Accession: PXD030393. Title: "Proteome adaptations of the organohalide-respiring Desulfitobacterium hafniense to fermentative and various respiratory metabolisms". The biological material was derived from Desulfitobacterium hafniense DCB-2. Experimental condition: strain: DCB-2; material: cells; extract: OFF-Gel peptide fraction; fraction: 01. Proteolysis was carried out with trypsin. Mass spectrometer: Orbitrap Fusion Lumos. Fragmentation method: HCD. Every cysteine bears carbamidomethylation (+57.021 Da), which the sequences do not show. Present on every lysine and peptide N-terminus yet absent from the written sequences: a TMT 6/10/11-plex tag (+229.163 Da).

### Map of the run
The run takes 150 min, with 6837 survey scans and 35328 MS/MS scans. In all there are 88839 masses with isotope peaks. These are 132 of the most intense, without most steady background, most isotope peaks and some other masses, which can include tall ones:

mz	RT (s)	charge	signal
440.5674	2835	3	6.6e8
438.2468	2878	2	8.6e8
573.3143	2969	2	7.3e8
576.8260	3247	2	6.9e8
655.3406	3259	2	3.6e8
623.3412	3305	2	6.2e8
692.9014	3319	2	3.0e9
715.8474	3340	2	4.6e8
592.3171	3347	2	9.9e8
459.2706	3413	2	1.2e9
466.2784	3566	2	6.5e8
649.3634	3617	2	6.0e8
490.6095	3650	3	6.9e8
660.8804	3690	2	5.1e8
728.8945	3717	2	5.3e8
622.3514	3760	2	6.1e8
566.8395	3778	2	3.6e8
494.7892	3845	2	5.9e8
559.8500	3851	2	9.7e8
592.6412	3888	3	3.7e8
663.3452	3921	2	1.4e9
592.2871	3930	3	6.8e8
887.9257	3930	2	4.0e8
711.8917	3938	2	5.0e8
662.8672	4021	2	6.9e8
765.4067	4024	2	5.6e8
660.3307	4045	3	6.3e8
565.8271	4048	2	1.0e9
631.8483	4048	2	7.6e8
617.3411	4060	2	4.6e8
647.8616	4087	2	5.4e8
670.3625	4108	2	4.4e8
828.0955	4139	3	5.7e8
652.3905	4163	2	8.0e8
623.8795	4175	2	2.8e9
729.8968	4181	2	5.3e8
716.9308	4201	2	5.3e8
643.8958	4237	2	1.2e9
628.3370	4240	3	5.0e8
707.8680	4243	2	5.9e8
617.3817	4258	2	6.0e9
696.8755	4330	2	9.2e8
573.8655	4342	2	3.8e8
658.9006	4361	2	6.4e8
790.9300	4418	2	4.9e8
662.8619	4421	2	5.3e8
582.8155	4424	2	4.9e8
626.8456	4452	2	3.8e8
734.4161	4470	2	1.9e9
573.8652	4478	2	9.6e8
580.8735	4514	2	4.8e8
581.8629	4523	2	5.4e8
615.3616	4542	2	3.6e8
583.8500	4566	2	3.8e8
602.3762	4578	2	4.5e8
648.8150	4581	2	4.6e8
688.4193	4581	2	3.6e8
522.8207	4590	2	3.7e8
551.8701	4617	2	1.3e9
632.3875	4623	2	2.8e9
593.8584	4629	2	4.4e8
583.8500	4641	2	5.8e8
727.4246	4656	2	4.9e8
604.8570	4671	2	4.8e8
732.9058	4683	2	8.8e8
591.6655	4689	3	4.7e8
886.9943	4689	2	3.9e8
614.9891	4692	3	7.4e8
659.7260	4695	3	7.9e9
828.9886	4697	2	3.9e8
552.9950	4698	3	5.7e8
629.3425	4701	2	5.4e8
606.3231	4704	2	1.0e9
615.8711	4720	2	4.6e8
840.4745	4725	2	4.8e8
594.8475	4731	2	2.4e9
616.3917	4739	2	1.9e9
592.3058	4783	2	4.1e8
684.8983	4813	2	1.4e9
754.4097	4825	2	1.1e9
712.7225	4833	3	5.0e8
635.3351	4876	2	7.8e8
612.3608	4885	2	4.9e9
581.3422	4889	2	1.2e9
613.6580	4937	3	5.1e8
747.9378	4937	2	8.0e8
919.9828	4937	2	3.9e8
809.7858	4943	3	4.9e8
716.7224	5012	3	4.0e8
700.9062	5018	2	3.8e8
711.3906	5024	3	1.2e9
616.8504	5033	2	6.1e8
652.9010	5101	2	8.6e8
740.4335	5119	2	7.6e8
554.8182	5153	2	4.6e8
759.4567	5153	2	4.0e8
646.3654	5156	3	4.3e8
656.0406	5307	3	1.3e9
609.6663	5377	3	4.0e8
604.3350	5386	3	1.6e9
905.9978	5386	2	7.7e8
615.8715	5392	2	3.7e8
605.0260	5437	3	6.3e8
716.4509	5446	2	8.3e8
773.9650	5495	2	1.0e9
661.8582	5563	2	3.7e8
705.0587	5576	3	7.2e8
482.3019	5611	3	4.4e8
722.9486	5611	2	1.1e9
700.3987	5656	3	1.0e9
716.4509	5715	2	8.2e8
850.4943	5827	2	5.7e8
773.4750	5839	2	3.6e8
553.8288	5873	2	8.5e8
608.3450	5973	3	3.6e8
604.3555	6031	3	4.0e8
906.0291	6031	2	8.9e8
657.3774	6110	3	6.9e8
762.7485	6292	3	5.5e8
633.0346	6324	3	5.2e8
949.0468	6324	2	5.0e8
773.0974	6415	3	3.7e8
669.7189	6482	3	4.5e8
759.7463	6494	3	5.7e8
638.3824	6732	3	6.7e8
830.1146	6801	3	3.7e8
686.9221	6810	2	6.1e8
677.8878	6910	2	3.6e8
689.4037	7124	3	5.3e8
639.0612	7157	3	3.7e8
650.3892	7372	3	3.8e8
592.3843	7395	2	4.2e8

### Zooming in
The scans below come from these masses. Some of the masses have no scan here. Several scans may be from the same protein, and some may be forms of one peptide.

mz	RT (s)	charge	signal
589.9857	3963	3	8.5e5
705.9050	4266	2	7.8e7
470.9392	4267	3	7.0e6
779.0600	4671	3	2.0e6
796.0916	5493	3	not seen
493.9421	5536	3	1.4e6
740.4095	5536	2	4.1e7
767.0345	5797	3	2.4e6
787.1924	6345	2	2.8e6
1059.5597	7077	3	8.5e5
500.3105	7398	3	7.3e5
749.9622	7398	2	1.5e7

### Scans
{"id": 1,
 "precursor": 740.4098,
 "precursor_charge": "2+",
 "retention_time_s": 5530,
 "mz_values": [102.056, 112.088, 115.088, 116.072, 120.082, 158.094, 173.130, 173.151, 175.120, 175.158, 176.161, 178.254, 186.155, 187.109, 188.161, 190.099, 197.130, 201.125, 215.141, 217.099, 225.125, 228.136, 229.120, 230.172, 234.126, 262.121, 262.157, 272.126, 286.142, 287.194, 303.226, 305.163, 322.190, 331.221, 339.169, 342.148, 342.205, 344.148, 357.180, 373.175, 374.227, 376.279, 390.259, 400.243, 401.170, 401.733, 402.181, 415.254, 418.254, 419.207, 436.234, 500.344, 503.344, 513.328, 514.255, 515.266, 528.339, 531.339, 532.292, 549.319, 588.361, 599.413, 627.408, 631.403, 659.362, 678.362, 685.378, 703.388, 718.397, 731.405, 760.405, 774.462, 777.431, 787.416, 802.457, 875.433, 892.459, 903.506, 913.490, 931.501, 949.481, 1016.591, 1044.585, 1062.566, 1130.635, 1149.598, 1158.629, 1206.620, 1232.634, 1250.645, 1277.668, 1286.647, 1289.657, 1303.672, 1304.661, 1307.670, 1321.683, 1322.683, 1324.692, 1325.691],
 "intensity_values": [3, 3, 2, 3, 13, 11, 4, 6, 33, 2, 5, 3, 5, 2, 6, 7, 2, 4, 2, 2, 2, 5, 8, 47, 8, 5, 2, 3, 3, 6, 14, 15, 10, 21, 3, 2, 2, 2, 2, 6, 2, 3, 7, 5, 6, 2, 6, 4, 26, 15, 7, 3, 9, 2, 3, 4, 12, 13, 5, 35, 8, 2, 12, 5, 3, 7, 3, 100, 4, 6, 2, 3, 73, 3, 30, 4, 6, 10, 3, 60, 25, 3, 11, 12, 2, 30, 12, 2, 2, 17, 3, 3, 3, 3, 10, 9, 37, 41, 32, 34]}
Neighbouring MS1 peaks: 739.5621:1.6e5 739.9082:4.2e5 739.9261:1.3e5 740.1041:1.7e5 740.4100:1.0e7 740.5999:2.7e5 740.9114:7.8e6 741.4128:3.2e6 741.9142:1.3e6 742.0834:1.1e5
Sequence: TSIGDVELNFR - 0.99
Source protein: CheC domain protein (Dhaf_2263, B8FST3)
Annotated peaks: 102.056: imm. E, 112.088: imm. R-NH3, 120.082: imm. F, 158.094: y1-NH3, 173.130: SI-CO internal, 175.120: y1, 201.125: SI internal, 228.136: LN internal, 229.120: VE internal, 230.172: tag ion, 234.126: NF-CO internal, 262.121: NF internal, 272.126: GDV internal, 286.142: IGD internal, 303.226: a1, 305.163: y2-NH3, 322.190: y2, 331.221: b1, 339.169: ELN-H2O internal, 342.205: VEL internal, 344.148: DVE internal, 357.180: ELN internal, 373.175: SIGD internal, 390.259: a2, 400.243: b2-H2O, 401.170: GDVE internal, 418.254: b2, 419.207: y3-NH3, 436.234: y3, 503.344: a3, 513.328: b3-H2O, 531.339: b3, 532.292: y4-NH3, 549.319: y4, 588.361: b4, 678.362: y5, 685.378: b5-H2O, 703.388: b5, 731.405: precursor-H2O²⁺, 760.405: y6-NH3, 774.462: a6, 777.431: y6, 802.457: b6, 875.433: y7-NH3, 892.459: y7, 903.506: a7, 913.490: b7-H2O, 931.501: b7, 949.481: y8, 1016.591: a8, 1044.585: b8, 1062.566: y9, 1130.635: a9, 1149.598: y10, 1158.629: b9

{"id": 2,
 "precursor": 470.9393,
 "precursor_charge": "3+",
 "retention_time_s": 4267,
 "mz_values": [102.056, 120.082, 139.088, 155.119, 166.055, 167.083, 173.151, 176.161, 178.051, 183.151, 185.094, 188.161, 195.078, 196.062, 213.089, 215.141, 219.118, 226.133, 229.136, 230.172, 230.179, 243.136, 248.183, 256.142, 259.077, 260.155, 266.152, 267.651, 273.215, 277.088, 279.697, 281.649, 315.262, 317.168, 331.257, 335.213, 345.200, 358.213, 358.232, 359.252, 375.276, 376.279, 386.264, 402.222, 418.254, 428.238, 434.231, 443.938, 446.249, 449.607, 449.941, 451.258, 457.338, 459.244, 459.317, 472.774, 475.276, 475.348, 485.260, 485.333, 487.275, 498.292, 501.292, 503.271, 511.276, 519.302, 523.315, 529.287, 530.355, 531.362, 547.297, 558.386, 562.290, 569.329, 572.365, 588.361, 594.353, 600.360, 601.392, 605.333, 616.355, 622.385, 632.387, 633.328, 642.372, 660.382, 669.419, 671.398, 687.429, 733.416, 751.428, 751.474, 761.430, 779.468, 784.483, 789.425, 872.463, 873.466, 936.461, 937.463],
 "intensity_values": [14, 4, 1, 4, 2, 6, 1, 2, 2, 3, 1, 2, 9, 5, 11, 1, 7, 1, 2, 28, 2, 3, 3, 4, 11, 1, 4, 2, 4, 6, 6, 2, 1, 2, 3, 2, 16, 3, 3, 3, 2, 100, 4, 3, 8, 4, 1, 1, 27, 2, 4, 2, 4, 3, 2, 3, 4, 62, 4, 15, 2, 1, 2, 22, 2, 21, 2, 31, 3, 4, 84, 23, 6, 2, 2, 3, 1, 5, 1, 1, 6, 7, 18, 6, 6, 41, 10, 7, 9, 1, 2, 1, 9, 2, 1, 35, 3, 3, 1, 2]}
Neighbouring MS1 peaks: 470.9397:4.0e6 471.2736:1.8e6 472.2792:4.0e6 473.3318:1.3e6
Sequence: DTTLEM(ox)VK - 0.99
Source protein: CheC domain protein (Dhaf_2263, B8FST3)
Annotated peaks: 102.056: imm. E, 215.141: TL internal, 230.172: tag ion, 243.136: LE internal, 259.077: EM(ox)-H2O internal, 277.088: EM(ox) internal, 345.200: b1, 359.252: y1-NH3, 376.279: y1, 418.254: a2, 428.238: b2-H2O, 446.249: b2, 449.607: precursor-CH4SO³⁺, 457.338: y2-H2O, 475.348: y2, 519.302: a3, 529.287: b3-H2O, 547.297: b3, 558.386: y3-CH4SO, 622.385: y3, 632.387: a4, 642.372: b4-H2O, 660.382: b4, 687.429: y4-CH4SO, 733.416: y4-H2O, 751.428: y4, 761.430: a5, 789.425: b5, 872.463: b6-CH4SO, 873.466: b6-CH4SO iso1, 936.461: b6

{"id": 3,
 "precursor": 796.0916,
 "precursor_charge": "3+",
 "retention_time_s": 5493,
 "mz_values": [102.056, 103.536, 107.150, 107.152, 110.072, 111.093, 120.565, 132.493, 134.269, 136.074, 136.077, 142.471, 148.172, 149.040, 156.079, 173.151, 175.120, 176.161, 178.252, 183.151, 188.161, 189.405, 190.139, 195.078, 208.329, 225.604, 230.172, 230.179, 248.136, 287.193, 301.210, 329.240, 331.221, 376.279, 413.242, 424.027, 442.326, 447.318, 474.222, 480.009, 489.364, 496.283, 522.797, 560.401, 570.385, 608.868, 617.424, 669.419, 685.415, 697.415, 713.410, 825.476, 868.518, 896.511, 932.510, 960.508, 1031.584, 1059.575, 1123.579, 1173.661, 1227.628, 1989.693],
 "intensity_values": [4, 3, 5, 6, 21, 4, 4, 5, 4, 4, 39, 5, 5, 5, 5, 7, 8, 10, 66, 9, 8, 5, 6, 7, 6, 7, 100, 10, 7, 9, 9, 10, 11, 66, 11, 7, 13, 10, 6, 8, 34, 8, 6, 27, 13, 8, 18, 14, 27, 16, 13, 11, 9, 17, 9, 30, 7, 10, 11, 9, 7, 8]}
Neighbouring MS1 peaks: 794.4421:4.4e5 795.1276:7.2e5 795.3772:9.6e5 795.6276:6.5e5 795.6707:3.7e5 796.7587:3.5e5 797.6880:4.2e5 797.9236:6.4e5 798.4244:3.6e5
Sequence: VIQDM(ox)GAYLEEM(ox)GQALK - 0.98
Source protein: 4Fe-4S ferredoxin-type domain-containing protein (Dhaf_2860, B8FXG4)
Annotated peaks: 102.056: imm. E, 136.077: imm. Y, 230.172: tag ion, 329.240: b1, 376.279: y1, 442.326: b2, 489.364: y2, 560.401: y3, 570.385: b3, 685.415: b4, 825.476: b6-CH4SO, 896.511: b7-CH4SO, 932.510: a7, 960.508: b7, 1059.575: b8-CH4SO, 1123.579: b8

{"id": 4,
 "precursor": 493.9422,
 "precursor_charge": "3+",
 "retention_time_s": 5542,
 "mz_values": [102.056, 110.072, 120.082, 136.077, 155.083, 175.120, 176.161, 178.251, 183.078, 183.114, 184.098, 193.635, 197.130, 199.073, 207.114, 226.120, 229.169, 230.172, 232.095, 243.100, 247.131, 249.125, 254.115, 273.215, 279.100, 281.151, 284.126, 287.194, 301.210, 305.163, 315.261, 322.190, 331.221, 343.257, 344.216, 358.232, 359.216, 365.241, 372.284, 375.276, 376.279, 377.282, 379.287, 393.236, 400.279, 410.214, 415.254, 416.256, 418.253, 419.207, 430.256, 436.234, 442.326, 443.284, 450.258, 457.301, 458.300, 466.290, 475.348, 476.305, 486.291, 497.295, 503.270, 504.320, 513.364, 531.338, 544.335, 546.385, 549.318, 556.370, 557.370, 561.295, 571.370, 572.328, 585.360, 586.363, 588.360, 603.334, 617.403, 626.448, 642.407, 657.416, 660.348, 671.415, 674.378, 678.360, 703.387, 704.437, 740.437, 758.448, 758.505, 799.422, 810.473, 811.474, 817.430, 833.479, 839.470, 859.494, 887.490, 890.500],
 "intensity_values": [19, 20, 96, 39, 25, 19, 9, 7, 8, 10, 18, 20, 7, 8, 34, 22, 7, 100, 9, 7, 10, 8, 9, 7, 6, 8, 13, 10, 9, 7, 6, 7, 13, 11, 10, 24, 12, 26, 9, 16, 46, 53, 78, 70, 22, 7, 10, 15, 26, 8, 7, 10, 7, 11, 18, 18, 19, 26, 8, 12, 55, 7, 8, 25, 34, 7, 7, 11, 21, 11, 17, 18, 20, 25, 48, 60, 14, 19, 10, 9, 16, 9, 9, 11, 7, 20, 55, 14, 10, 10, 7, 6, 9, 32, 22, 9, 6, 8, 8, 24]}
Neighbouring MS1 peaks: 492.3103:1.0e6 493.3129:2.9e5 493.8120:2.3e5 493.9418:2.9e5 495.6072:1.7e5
Same neutral mass as scan 1, in a different charge state and at about the same time. The peaks in common include scan 1's b3, b4, b5, y1, y2, y3, y4 and y5.
Sequence: TSIGDVELNFR - 0.99
Source protein: CheC domain protein (Dhaf_2263, B8FST3)
Annotated peaks: 102.056: imm. E, 120.082: imm. F, 175.120: y1, 230.172: tag ion, 305.163: y2-NH3, 322.190: y2, 331.221: b1, 418.253: b2, 419.207: y3-NH3, 436.234: y3, 531.338: b3, 549.318: y4, 588.360: b4, 660.348: y5-H2O, 678.360: y5, 703.387: b5

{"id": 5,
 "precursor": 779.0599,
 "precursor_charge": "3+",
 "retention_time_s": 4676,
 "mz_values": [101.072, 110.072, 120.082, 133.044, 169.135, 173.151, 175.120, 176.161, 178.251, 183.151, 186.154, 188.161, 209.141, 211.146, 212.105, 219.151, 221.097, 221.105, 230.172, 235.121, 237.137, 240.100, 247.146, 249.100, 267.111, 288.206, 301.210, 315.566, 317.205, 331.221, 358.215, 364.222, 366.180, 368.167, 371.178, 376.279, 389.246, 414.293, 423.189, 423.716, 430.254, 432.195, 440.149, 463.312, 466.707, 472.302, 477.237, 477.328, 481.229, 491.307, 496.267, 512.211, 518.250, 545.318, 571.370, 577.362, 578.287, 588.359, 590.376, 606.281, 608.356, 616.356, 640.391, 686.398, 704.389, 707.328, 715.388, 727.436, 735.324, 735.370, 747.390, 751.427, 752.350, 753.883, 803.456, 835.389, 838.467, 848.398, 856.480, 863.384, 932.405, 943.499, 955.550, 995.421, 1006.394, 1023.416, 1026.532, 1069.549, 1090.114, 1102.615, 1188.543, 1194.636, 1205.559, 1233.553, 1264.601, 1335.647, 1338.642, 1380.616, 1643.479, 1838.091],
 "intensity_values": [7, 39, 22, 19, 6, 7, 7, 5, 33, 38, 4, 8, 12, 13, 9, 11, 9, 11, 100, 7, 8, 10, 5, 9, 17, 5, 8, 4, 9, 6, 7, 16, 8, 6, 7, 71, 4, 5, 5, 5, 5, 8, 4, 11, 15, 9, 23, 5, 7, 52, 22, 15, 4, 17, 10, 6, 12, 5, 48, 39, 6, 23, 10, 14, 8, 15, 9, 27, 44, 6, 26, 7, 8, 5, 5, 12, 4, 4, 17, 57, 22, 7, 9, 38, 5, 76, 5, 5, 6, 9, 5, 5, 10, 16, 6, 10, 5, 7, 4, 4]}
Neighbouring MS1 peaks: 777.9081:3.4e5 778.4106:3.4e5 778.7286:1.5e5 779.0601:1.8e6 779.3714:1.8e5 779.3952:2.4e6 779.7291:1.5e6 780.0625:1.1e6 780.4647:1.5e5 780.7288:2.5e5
Sequence: SCEEQCPIFVEHVDK - 0.99
Source protein: 4Fe-4S ferredoxin-type domain-containing protein (Dhaf_2860, B8FXG4)
Annotated peaks: 101.072: imm. Q, 110.072: imm. H, 120.082: imm. F, 133.044: imm. C(cam), 183.151: PI-CO internal, 209.141: HV-CO internal, 211.146: PI internal, 219.151: FV-CO internal, 230.172: tag ion, 237.137: HV internal, 247.146: FV internal, 249.100: EH-H2O internal, 267.111: EH internal, 317.205: b1, 358.215: PIF internal, 364.222: y4²⁺, 366.180: VEH internal, 371.178: CPI internal, 376.279: y1, 477.237: b2, 491.307: y2, 518.250: CPIF internal, 578.287: a3, 590.376: y3, 606.281: b3, 608.356: y8²⁺, 707.328: a4, 727.436: y4, 735.324: b4, 835.389: a5, 838.467: y5-H2O, 856.480: y5, 863.384: b5, 955.550: y6, 995.421: a6, 1006.394: b6-NH3, 1023.416: b6, 1102.615: y7, 1205.559: a8, 1233.553: b8, 1380.616: b9

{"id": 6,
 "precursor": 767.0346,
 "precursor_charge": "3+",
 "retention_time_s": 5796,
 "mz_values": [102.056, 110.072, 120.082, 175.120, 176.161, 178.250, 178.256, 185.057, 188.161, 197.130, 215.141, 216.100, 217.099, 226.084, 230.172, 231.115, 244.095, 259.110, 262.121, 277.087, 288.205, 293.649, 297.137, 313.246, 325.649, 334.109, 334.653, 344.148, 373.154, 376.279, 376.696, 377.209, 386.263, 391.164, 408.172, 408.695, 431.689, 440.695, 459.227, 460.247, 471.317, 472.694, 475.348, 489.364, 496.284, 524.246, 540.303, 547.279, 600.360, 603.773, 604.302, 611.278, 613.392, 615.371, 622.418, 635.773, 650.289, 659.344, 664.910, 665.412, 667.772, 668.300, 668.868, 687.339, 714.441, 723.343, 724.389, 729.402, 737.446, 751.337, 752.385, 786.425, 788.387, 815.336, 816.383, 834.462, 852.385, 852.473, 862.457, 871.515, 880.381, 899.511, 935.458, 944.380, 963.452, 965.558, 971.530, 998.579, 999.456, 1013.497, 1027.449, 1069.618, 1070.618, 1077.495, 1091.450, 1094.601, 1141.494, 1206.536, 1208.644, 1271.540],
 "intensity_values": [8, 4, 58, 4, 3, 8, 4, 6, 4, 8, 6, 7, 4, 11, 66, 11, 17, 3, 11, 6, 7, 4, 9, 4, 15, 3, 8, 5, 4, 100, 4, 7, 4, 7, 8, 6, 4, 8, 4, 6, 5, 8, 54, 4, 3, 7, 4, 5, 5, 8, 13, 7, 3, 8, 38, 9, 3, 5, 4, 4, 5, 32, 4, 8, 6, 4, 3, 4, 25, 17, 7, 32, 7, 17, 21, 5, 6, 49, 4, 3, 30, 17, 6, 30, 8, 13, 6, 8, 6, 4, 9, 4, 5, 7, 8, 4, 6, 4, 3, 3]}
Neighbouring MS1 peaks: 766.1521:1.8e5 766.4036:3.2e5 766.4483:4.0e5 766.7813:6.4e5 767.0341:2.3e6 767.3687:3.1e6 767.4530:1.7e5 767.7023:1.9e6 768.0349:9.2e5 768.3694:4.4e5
Sequence: M(diox)MSGM(ox)EFNEIDDFVK - 0.55; alternatively MM(diox)SGM(ox)EFNEIDDFVK - 0.35
These differ only in where the modification sits.
Source protein: CheC domain protein (Dhaf_2263, B8FST3)
Annotated peaks under the best match: 102.056: imm. E, 120.082: imm. F, 216.100: NE-CO internal, 226.084: NE-H2O internal, 230.172: tag ion, 244.095: NE internal, 262.121: FN internal, 277.087: M(ox)E internal, 334.109: GM(ox)E internal, 344.148: IDD internal, 373.154: EFN-H2O internal, 376.279: y1, 391.164: EFN internal, 475.348: y2, 524.246: b2, 611.278: b3, 622.418: y3, 650.289: b4-H2O, 668.300: b4, 737.446: y4, 751.337: b5-CH4SO, 815.336: b5, 834.462: y5-H2O, 852.473: y5, 880.381: b6-CH4SO, 944.380: b6, 965.558: y6, 1027.449: b7-CH4SO, 1091.450: b7, 1094.601: y7, 1141.494: b8-CH4SO, 1208.644: y8

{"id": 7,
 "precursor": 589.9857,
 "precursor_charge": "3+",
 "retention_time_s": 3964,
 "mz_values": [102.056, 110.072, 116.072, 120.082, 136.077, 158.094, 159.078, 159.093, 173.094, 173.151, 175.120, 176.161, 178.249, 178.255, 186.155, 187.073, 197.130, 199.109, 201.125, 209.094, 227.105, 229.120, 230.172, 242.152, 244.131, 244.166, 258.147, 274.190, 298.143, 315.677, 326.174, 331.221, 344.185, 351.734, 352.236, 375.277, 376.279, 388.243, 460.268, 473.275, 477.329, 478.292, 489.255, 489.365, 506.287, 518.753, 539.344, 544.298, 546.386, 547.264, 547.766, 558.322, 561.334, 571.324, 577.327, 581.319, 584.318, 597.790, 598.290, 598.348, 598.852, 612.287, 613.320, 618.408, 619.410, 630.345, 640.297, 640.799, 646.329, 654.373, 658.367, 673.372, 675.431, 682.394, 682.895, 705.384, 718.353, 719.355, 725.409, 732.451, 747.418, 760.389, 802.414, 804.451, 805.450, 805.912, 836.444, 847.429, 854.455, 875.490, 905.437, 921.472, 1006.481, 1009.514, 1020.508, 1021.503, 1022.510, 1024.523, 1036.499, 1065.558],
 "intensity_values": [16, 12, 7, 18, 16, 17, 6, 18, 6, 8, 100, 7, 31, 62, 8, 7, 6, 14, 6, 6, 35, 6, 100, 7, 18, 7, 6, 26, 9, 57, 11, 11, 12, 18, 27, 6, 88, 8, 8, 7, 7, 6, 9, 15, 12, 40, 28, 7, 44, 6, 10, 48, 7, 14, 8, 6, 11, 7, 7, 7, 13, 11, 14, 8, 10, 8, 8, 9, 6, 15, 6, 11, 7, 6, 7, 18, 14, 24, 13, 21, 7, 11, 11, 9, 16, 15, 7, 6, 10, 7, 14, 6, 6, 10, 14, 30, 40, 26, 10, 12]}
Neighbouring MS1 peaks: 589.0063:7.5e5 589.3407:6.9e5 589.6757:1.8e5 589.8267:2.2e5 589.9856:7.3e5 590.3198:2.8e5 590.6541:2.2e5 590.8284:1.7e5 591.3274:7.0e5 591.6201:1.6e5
Sequence: REDFSGDGEGLK - 0.99
Source protein: Nickel import system ATP-binding protein NikD (Dhaf_2553, B8FV71)
Annotated peaks: 102.056: imm. E, 120.082: imm. F, 230.172: tag ion, 315.677: b3²⁺, 376.279: y1, 489.365: y2, 518.753: b7²⁺, 546.386: y3, 547.264: b8²⁺, 613.320: b3-NH3, 630.345: b3, 640.297: b10²⁺, 640.799: b10²⁺ iso1, 675.431: y4, 732.451: y5, 760.389: b4-NH3, 847.429: b5-NH3, 921.472: b6, 1036.499: b7
Likely interfering peptide: FEAQVAER (2+, m/z 589.83): 175.120: y1, 506.287: b2, 577.327: b3, 673.372: y6, 705.384: b4, 802.414: y7, 804.451: b5, 875.490: b6

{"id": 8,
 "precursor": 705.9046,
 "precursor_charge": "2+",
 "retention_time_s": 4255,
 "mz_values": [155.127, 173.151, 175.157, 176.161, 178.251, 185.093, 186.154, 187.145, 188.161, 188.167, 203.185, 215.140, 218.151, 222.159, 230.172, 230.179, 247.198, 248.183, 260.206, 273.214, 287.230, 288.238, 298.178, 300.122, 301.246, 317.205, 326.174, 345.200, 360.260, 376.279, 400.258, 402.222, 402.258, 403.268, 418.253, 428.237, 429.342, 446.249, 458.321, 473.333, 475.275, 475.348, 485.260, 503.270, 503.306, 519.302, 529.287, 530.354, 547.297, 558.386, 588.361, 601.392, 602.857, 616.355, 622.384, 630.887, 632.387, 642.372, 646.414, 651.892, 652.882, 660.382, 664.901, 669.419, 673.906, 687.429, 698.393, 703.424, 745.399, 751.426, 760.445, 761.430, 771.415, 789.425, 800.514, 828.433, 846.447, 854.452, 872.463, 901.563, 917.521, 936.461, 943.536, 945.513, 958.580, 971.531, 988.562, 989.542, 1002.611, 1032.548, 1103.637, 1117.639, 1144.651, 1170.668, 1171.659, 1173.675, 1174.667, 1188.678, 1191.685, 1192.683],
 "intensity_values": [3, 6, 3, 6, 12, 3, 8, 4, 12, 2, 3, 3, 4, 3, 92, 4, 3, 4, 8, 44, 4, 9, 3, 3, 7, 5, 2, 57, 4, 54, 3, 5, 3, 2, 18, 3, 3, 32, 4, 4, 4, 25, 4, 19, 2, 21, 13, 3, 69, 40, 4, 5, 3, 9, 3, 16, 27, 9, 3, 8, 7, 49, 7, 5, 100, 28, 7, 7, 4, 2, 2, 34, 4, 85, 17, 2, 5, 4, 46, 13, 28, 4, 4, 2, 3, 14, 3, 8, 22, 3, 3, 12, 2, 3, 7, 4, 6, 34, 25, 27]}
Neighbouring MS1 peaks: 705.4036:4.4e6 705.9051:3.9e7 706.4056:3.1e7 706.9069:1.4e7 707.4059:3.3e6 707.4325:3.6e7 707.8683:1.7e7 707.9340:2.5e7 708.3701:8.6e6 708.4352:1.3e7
The same neutral mass as scan 2, at another charge and at about the same time. Shared peaks include that scan's b3, b4, b5, b6, y1, y2, y3 and y4.
Sequence: DTTLEM(ox)VK - 0.99
Source protein: CheC domain protein (Dhaf_2263, B8FST3)
Annotated peaks: 230.172: tag ion, 317.205: a1, 345.200: b1, 376.279: y1, 418.253: a2, 428.237: b2-H2O, 446.249: b2, 458.321: y2-NH3, 475.348: y2, 519.302: a3, 529.287: b3-H2O, 547.297: b3, 558.386: y3-CH4SO, 622.384: y3, 632.387: a4, 642.372: b4-H2O, 660.382: b4, 673.906: precursor-CH4SO²⁺, 687.429: y4-CH4SO, 751.426: y4, 761.430: a5, 771.415: b5-H2O, 789.425: b5, 800.514: y5-CH4SO, 872.463: b6-CH4SO, 901.563: y6-CH4SO, 936.461: b6, 971.531: b7-CH4SO, 1002.611: y7-CH4SO

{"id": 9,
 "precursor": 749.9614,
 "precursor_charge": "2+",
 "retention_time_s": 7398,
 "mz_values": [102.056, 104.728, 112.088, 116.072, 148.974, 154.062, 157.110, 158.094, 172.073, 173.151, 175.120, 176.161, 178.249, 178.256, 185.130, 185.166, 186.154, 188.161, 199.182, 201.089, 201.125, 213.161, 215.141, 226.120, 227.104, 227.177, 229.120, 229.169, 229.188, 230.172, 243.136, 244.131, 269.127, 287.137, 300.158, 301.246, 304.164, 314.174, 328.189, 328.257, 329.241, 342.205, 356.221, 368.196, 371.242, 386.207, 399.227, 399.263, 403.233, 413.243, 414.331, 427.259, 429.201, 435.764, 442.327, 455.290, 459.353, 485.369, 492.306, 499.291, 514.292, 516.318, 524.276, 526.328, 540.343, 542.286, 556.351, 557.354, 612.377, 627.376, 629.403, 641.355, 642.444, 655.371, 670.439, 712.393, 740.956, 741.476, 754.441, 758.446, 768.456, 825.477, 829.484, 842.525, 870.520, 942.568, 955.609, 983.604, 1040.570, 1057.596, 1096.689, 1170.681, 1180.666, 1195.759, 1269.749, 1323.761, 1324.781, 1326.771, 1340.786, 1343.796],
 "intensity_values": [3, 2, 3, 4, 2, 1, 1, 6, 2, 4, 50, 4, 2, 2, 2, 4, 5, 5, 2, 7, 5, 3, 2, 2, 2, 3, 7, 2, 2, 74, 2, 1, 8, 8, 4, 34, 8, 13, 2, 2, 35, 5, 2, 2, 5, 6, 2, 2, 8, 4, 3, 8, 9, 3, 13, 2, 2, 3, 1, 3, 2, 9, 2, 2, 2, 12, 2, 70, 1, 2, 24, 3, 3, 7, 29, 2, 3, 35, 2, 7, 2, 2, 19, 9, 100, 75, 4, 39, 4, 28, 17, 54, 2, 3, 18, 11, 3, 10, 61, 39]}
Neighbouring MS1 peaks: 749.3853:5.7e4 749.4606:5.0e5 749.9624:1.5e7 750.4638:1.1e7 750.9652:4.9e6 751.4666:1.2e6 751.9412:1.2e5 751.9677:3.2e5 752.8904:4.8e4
Sequence: VLDIAEILVER - 0.99
Source protein: 4Fe-4S ferredoxin-type domain-containing protein (Dhaf_2860, B8FXG4)
Annotated peaks: 102.056: imm. E, 112.088: imm. R-NH3, 157.110: y1-H2O, 158.094: y1-NH3, 175.120: y1, 185.130: IA internal, 185.166: LV-CO internal, 199.182: IL-CO internal, 201.089: AE internal, 201.125: LD-CO internal, 213.161: LV internal, 215.141: EI-CO internal, 227.177: IL internal, 229.120: LD internal, 230.172: tag ion, 243.136: EI internal, 287.137: y2-NH3, 300.158: DIA internal, 301.246: a1, 304.164: y2, 314.174: IAE internal, 329.241: b1, 342.205: LDI internal, 356.221: EIL internal, 386.207: y3-NH3, 403.233: y3, 413.243: LDIA internal, 414.331: a2, 427.259: IAEI internal, 429.201: DIAE internal, 442.327: b2, 455.290: EILV internal, 499.291: y4-NH3, 516.318: y4, 557.354: b3, 612.377: y5-NH3, 629.403: y5, 642.444: a4, 670.439: b4, 740.956: precursor-H2O²⁺, 741.476: b5, 758.446: y6, 829.484: y7, 842.525: a6, 870.520: b6, 942.568: y8, 955.609: a7, 983.604: b7, 1040.570: y9-NH3, 1057.596: y9, 1096.689: b8, 1170.681: y10, 1195.759: b9

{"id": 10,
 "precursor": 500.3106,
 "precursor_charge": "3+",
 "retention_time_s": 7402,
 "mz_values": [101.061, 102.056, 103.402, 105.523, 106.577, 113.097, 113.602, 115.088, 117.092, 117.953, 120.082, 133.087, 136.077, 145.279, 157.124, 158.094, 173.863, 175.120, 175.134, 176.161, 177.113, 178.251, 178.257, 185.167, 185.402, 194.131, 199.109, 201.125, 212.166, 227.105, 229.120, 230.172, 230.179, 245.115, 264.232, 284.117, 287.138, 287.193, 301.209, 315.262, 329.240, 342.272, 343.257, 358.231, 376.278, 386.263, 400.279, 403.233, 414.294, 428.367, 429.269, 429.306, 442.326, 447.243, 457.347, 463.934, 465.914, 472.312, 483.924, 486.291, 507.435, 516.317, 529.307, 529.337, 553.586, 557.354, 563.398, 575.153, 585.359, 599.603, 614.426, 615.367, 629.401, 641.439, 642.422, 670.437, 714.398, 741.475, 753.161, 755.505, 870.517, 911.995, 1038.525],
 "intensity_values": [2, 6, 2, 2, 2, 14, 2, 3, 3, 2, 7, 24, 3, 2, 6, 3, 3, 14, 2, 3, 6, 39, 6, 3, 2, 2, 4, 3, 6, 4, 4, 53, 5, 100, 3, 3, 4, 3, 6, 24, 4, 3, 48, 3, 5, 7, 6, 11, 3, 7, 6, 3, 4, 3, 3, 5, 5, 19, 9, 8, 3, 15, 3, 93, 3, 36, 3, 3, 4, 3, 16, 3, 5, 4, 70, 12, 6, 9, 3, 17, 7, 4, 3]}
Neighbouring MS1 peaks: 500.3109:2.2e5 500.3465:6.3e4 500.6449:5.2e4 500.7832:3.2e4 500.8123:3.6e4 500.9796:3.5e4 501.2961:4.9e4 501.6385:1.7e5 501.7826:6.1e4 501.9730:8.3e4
The same neutral mass as scan 9, in a different charge state and at about the same time. Shared peaks include that scan's b3, b4, b5, b6, y1, y3, y4 and y5.
Sequence: VLDIAEILVER - 0.90
Source protein: 4Fe-4S ferredoxin-type domain-containing protein (Dhaf_2860, B8FXG4)
Annotated peaks: 102.056: imm. E, 158.094: y1-NH3, 175.120: y1, 230.172: tag ion, 287.138: y2-NH3, 329.240: b1, 403.233: y3, 442.326: b2, 516.317: y4, 529.307: y9²⁺, 557.354: b3, 629.401: y5, 670.437: b4, 741.475: b5, 870.517: b6

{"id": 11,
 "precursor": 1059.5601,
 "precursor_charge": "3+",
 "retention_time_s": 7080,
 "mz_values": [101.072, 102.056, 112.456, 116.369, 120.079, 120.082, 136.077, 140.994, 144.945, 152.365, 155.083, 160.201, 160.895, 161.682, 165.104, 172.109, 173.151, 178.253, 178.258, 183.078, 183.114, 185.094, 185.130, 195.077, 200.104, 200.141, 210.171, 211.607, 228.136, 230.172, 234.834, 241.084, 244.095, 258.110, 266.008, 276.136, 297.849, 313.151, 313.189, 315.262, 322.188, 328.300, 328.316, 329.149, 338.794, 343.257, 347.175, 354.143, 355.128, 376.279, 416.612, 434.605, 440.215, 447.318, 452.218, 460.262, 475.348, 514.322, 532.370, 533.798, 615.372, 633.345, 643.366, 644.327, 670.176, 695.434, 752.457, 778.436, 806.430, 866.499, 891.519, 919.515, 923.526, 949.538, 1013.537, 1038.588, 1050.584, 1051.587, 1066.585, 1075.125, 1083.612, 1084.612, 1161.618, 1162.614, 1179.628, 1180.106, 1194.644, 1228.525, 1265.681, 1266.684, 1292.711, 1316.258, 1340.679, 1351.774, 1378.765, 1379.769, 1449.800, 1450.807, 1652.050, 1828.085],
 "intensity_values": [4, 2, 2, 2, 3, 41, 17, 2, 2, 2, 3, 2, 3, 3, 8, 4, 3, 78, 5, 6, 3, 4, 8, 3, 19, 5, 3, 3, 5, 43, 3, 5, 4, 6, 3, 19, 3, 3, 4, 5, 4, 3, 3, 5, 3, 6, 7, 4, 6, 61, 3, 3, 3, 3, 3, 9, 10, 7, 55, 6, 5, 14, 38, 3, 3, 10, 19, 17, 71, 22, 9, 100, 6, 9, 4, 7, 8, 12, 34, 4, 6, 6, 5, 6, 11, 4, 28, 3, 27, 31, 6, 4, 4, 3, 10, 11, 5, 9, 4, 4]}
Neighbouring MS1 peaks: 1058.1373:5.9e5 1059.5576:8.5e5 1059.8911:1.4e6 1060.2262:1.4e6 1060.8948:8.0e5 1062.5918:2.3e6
Sequence: LGNEYLFQALAQENIETM(ox)NGYGVK - 0.99
Source protein: 4Fe-4S ferredoxin-type domain-containing protein (Dhaf_2860, B8FXG4)
Annotated peaks: 101.072: imm. Q, 102.056: imm. E, 120.082: imm. F, 136.077: imm. Y, 172.109: QA-CO internal, 185.130: AL internal, 200.104: QA internal, 200.141: NI-CO internal, 228.136: NI internal, 230.172: tag ion, 244.095: NE internal, 258.110: QE internal, 276.136: FQ internal, 313.189: QAL internal, 315.262: a1, 329.149: AQE internal, 343.257: b1, 347.175: FQA internal, 376.279: y1, 460.262: LFQA internal, 475.348: y2, 514.322: b3, 532.370: y3, 615.372: a4, 643.366: b4, 695.434: y4, 752.457: y5, 778.436: a5, 806.430: b5, 866.499: y6, 891.519: a6, 919.515: b6, 949.538: y7-CH4SO, 1013.537: y7, 1038.588: a7, 1050.584: y8-CH4SO, 1066.585: b7, 1179.628: y9-CH4SO, 1194.644: b8, 1265.681: b9, 1266.684: b9 iso1, 1292.711: y10-CH4SO, 1378.765: b10, 1379.769: b10 iso1, 1449.800: b11

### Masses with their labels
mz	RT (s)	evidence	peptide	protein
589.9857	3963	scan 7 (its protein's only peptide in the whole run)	REDFSGDGEGLK	Nickel import system ATP-binding protein NikD (B8FV71) (rests on one peptide)
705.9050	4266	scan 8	DTTLEM(ox)VK	CheC domain protein (B8FST3)
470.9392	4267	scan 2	DTTLEM(ox)VK	CheC domain protein (B8FST3)
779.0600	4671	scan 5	SCEEQCPIFVEHVDK	4Fe-4S ferredoxin-type domain-containing protein (B8FXG4)
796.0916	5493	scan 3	VIQDM(ox)GAYLEEM(ox)GQALK	4Fe-4S ferredoxin-type domain-containing protein (B8FXG4)
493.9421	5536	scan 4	TSIGDVELNFR	CheC domain protein (B8FST3)
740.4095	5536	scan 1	TSIGDVELNFR	CheC domain protein (B8FST3)
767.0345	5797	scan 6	M(diox)MSGM(ox)EFNEIDDFVK (site uncertain)	CheC domain protein (B8FST3)
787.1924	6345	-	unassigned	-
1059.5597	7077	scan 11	LGNEYLFQALAQENIETM(ox)NGYGVK	4Fe-4S ferredoxin-type domain-containing protein (B8FXG4)
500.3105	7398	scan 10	VLDIAEILVER	4Fe-4S ferredoxin-type domain-containing protein (B8FXG4)
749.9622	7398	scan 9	VLDIAEILVER	4Fe-4S ferredoxin-type domain-containing protein (B8FXG4)

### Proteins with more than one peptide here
- Scans 1, 2, 4, 6 and 8: 3 peptides of CheC domain protein (Dhaf_2263, B8FST3). These scans cover residues 65-87 and 140-150 of its 152 residues.
- Scans 3, 5, 9, 10 and 11: 4 peptides of 4Fe-4S ferredoxin-type domain-containing protein (Dhaf_2860, B8FXG4). These scans cover residues 304-320, 379-393, 502-525 and 686-696 of its 699 residues.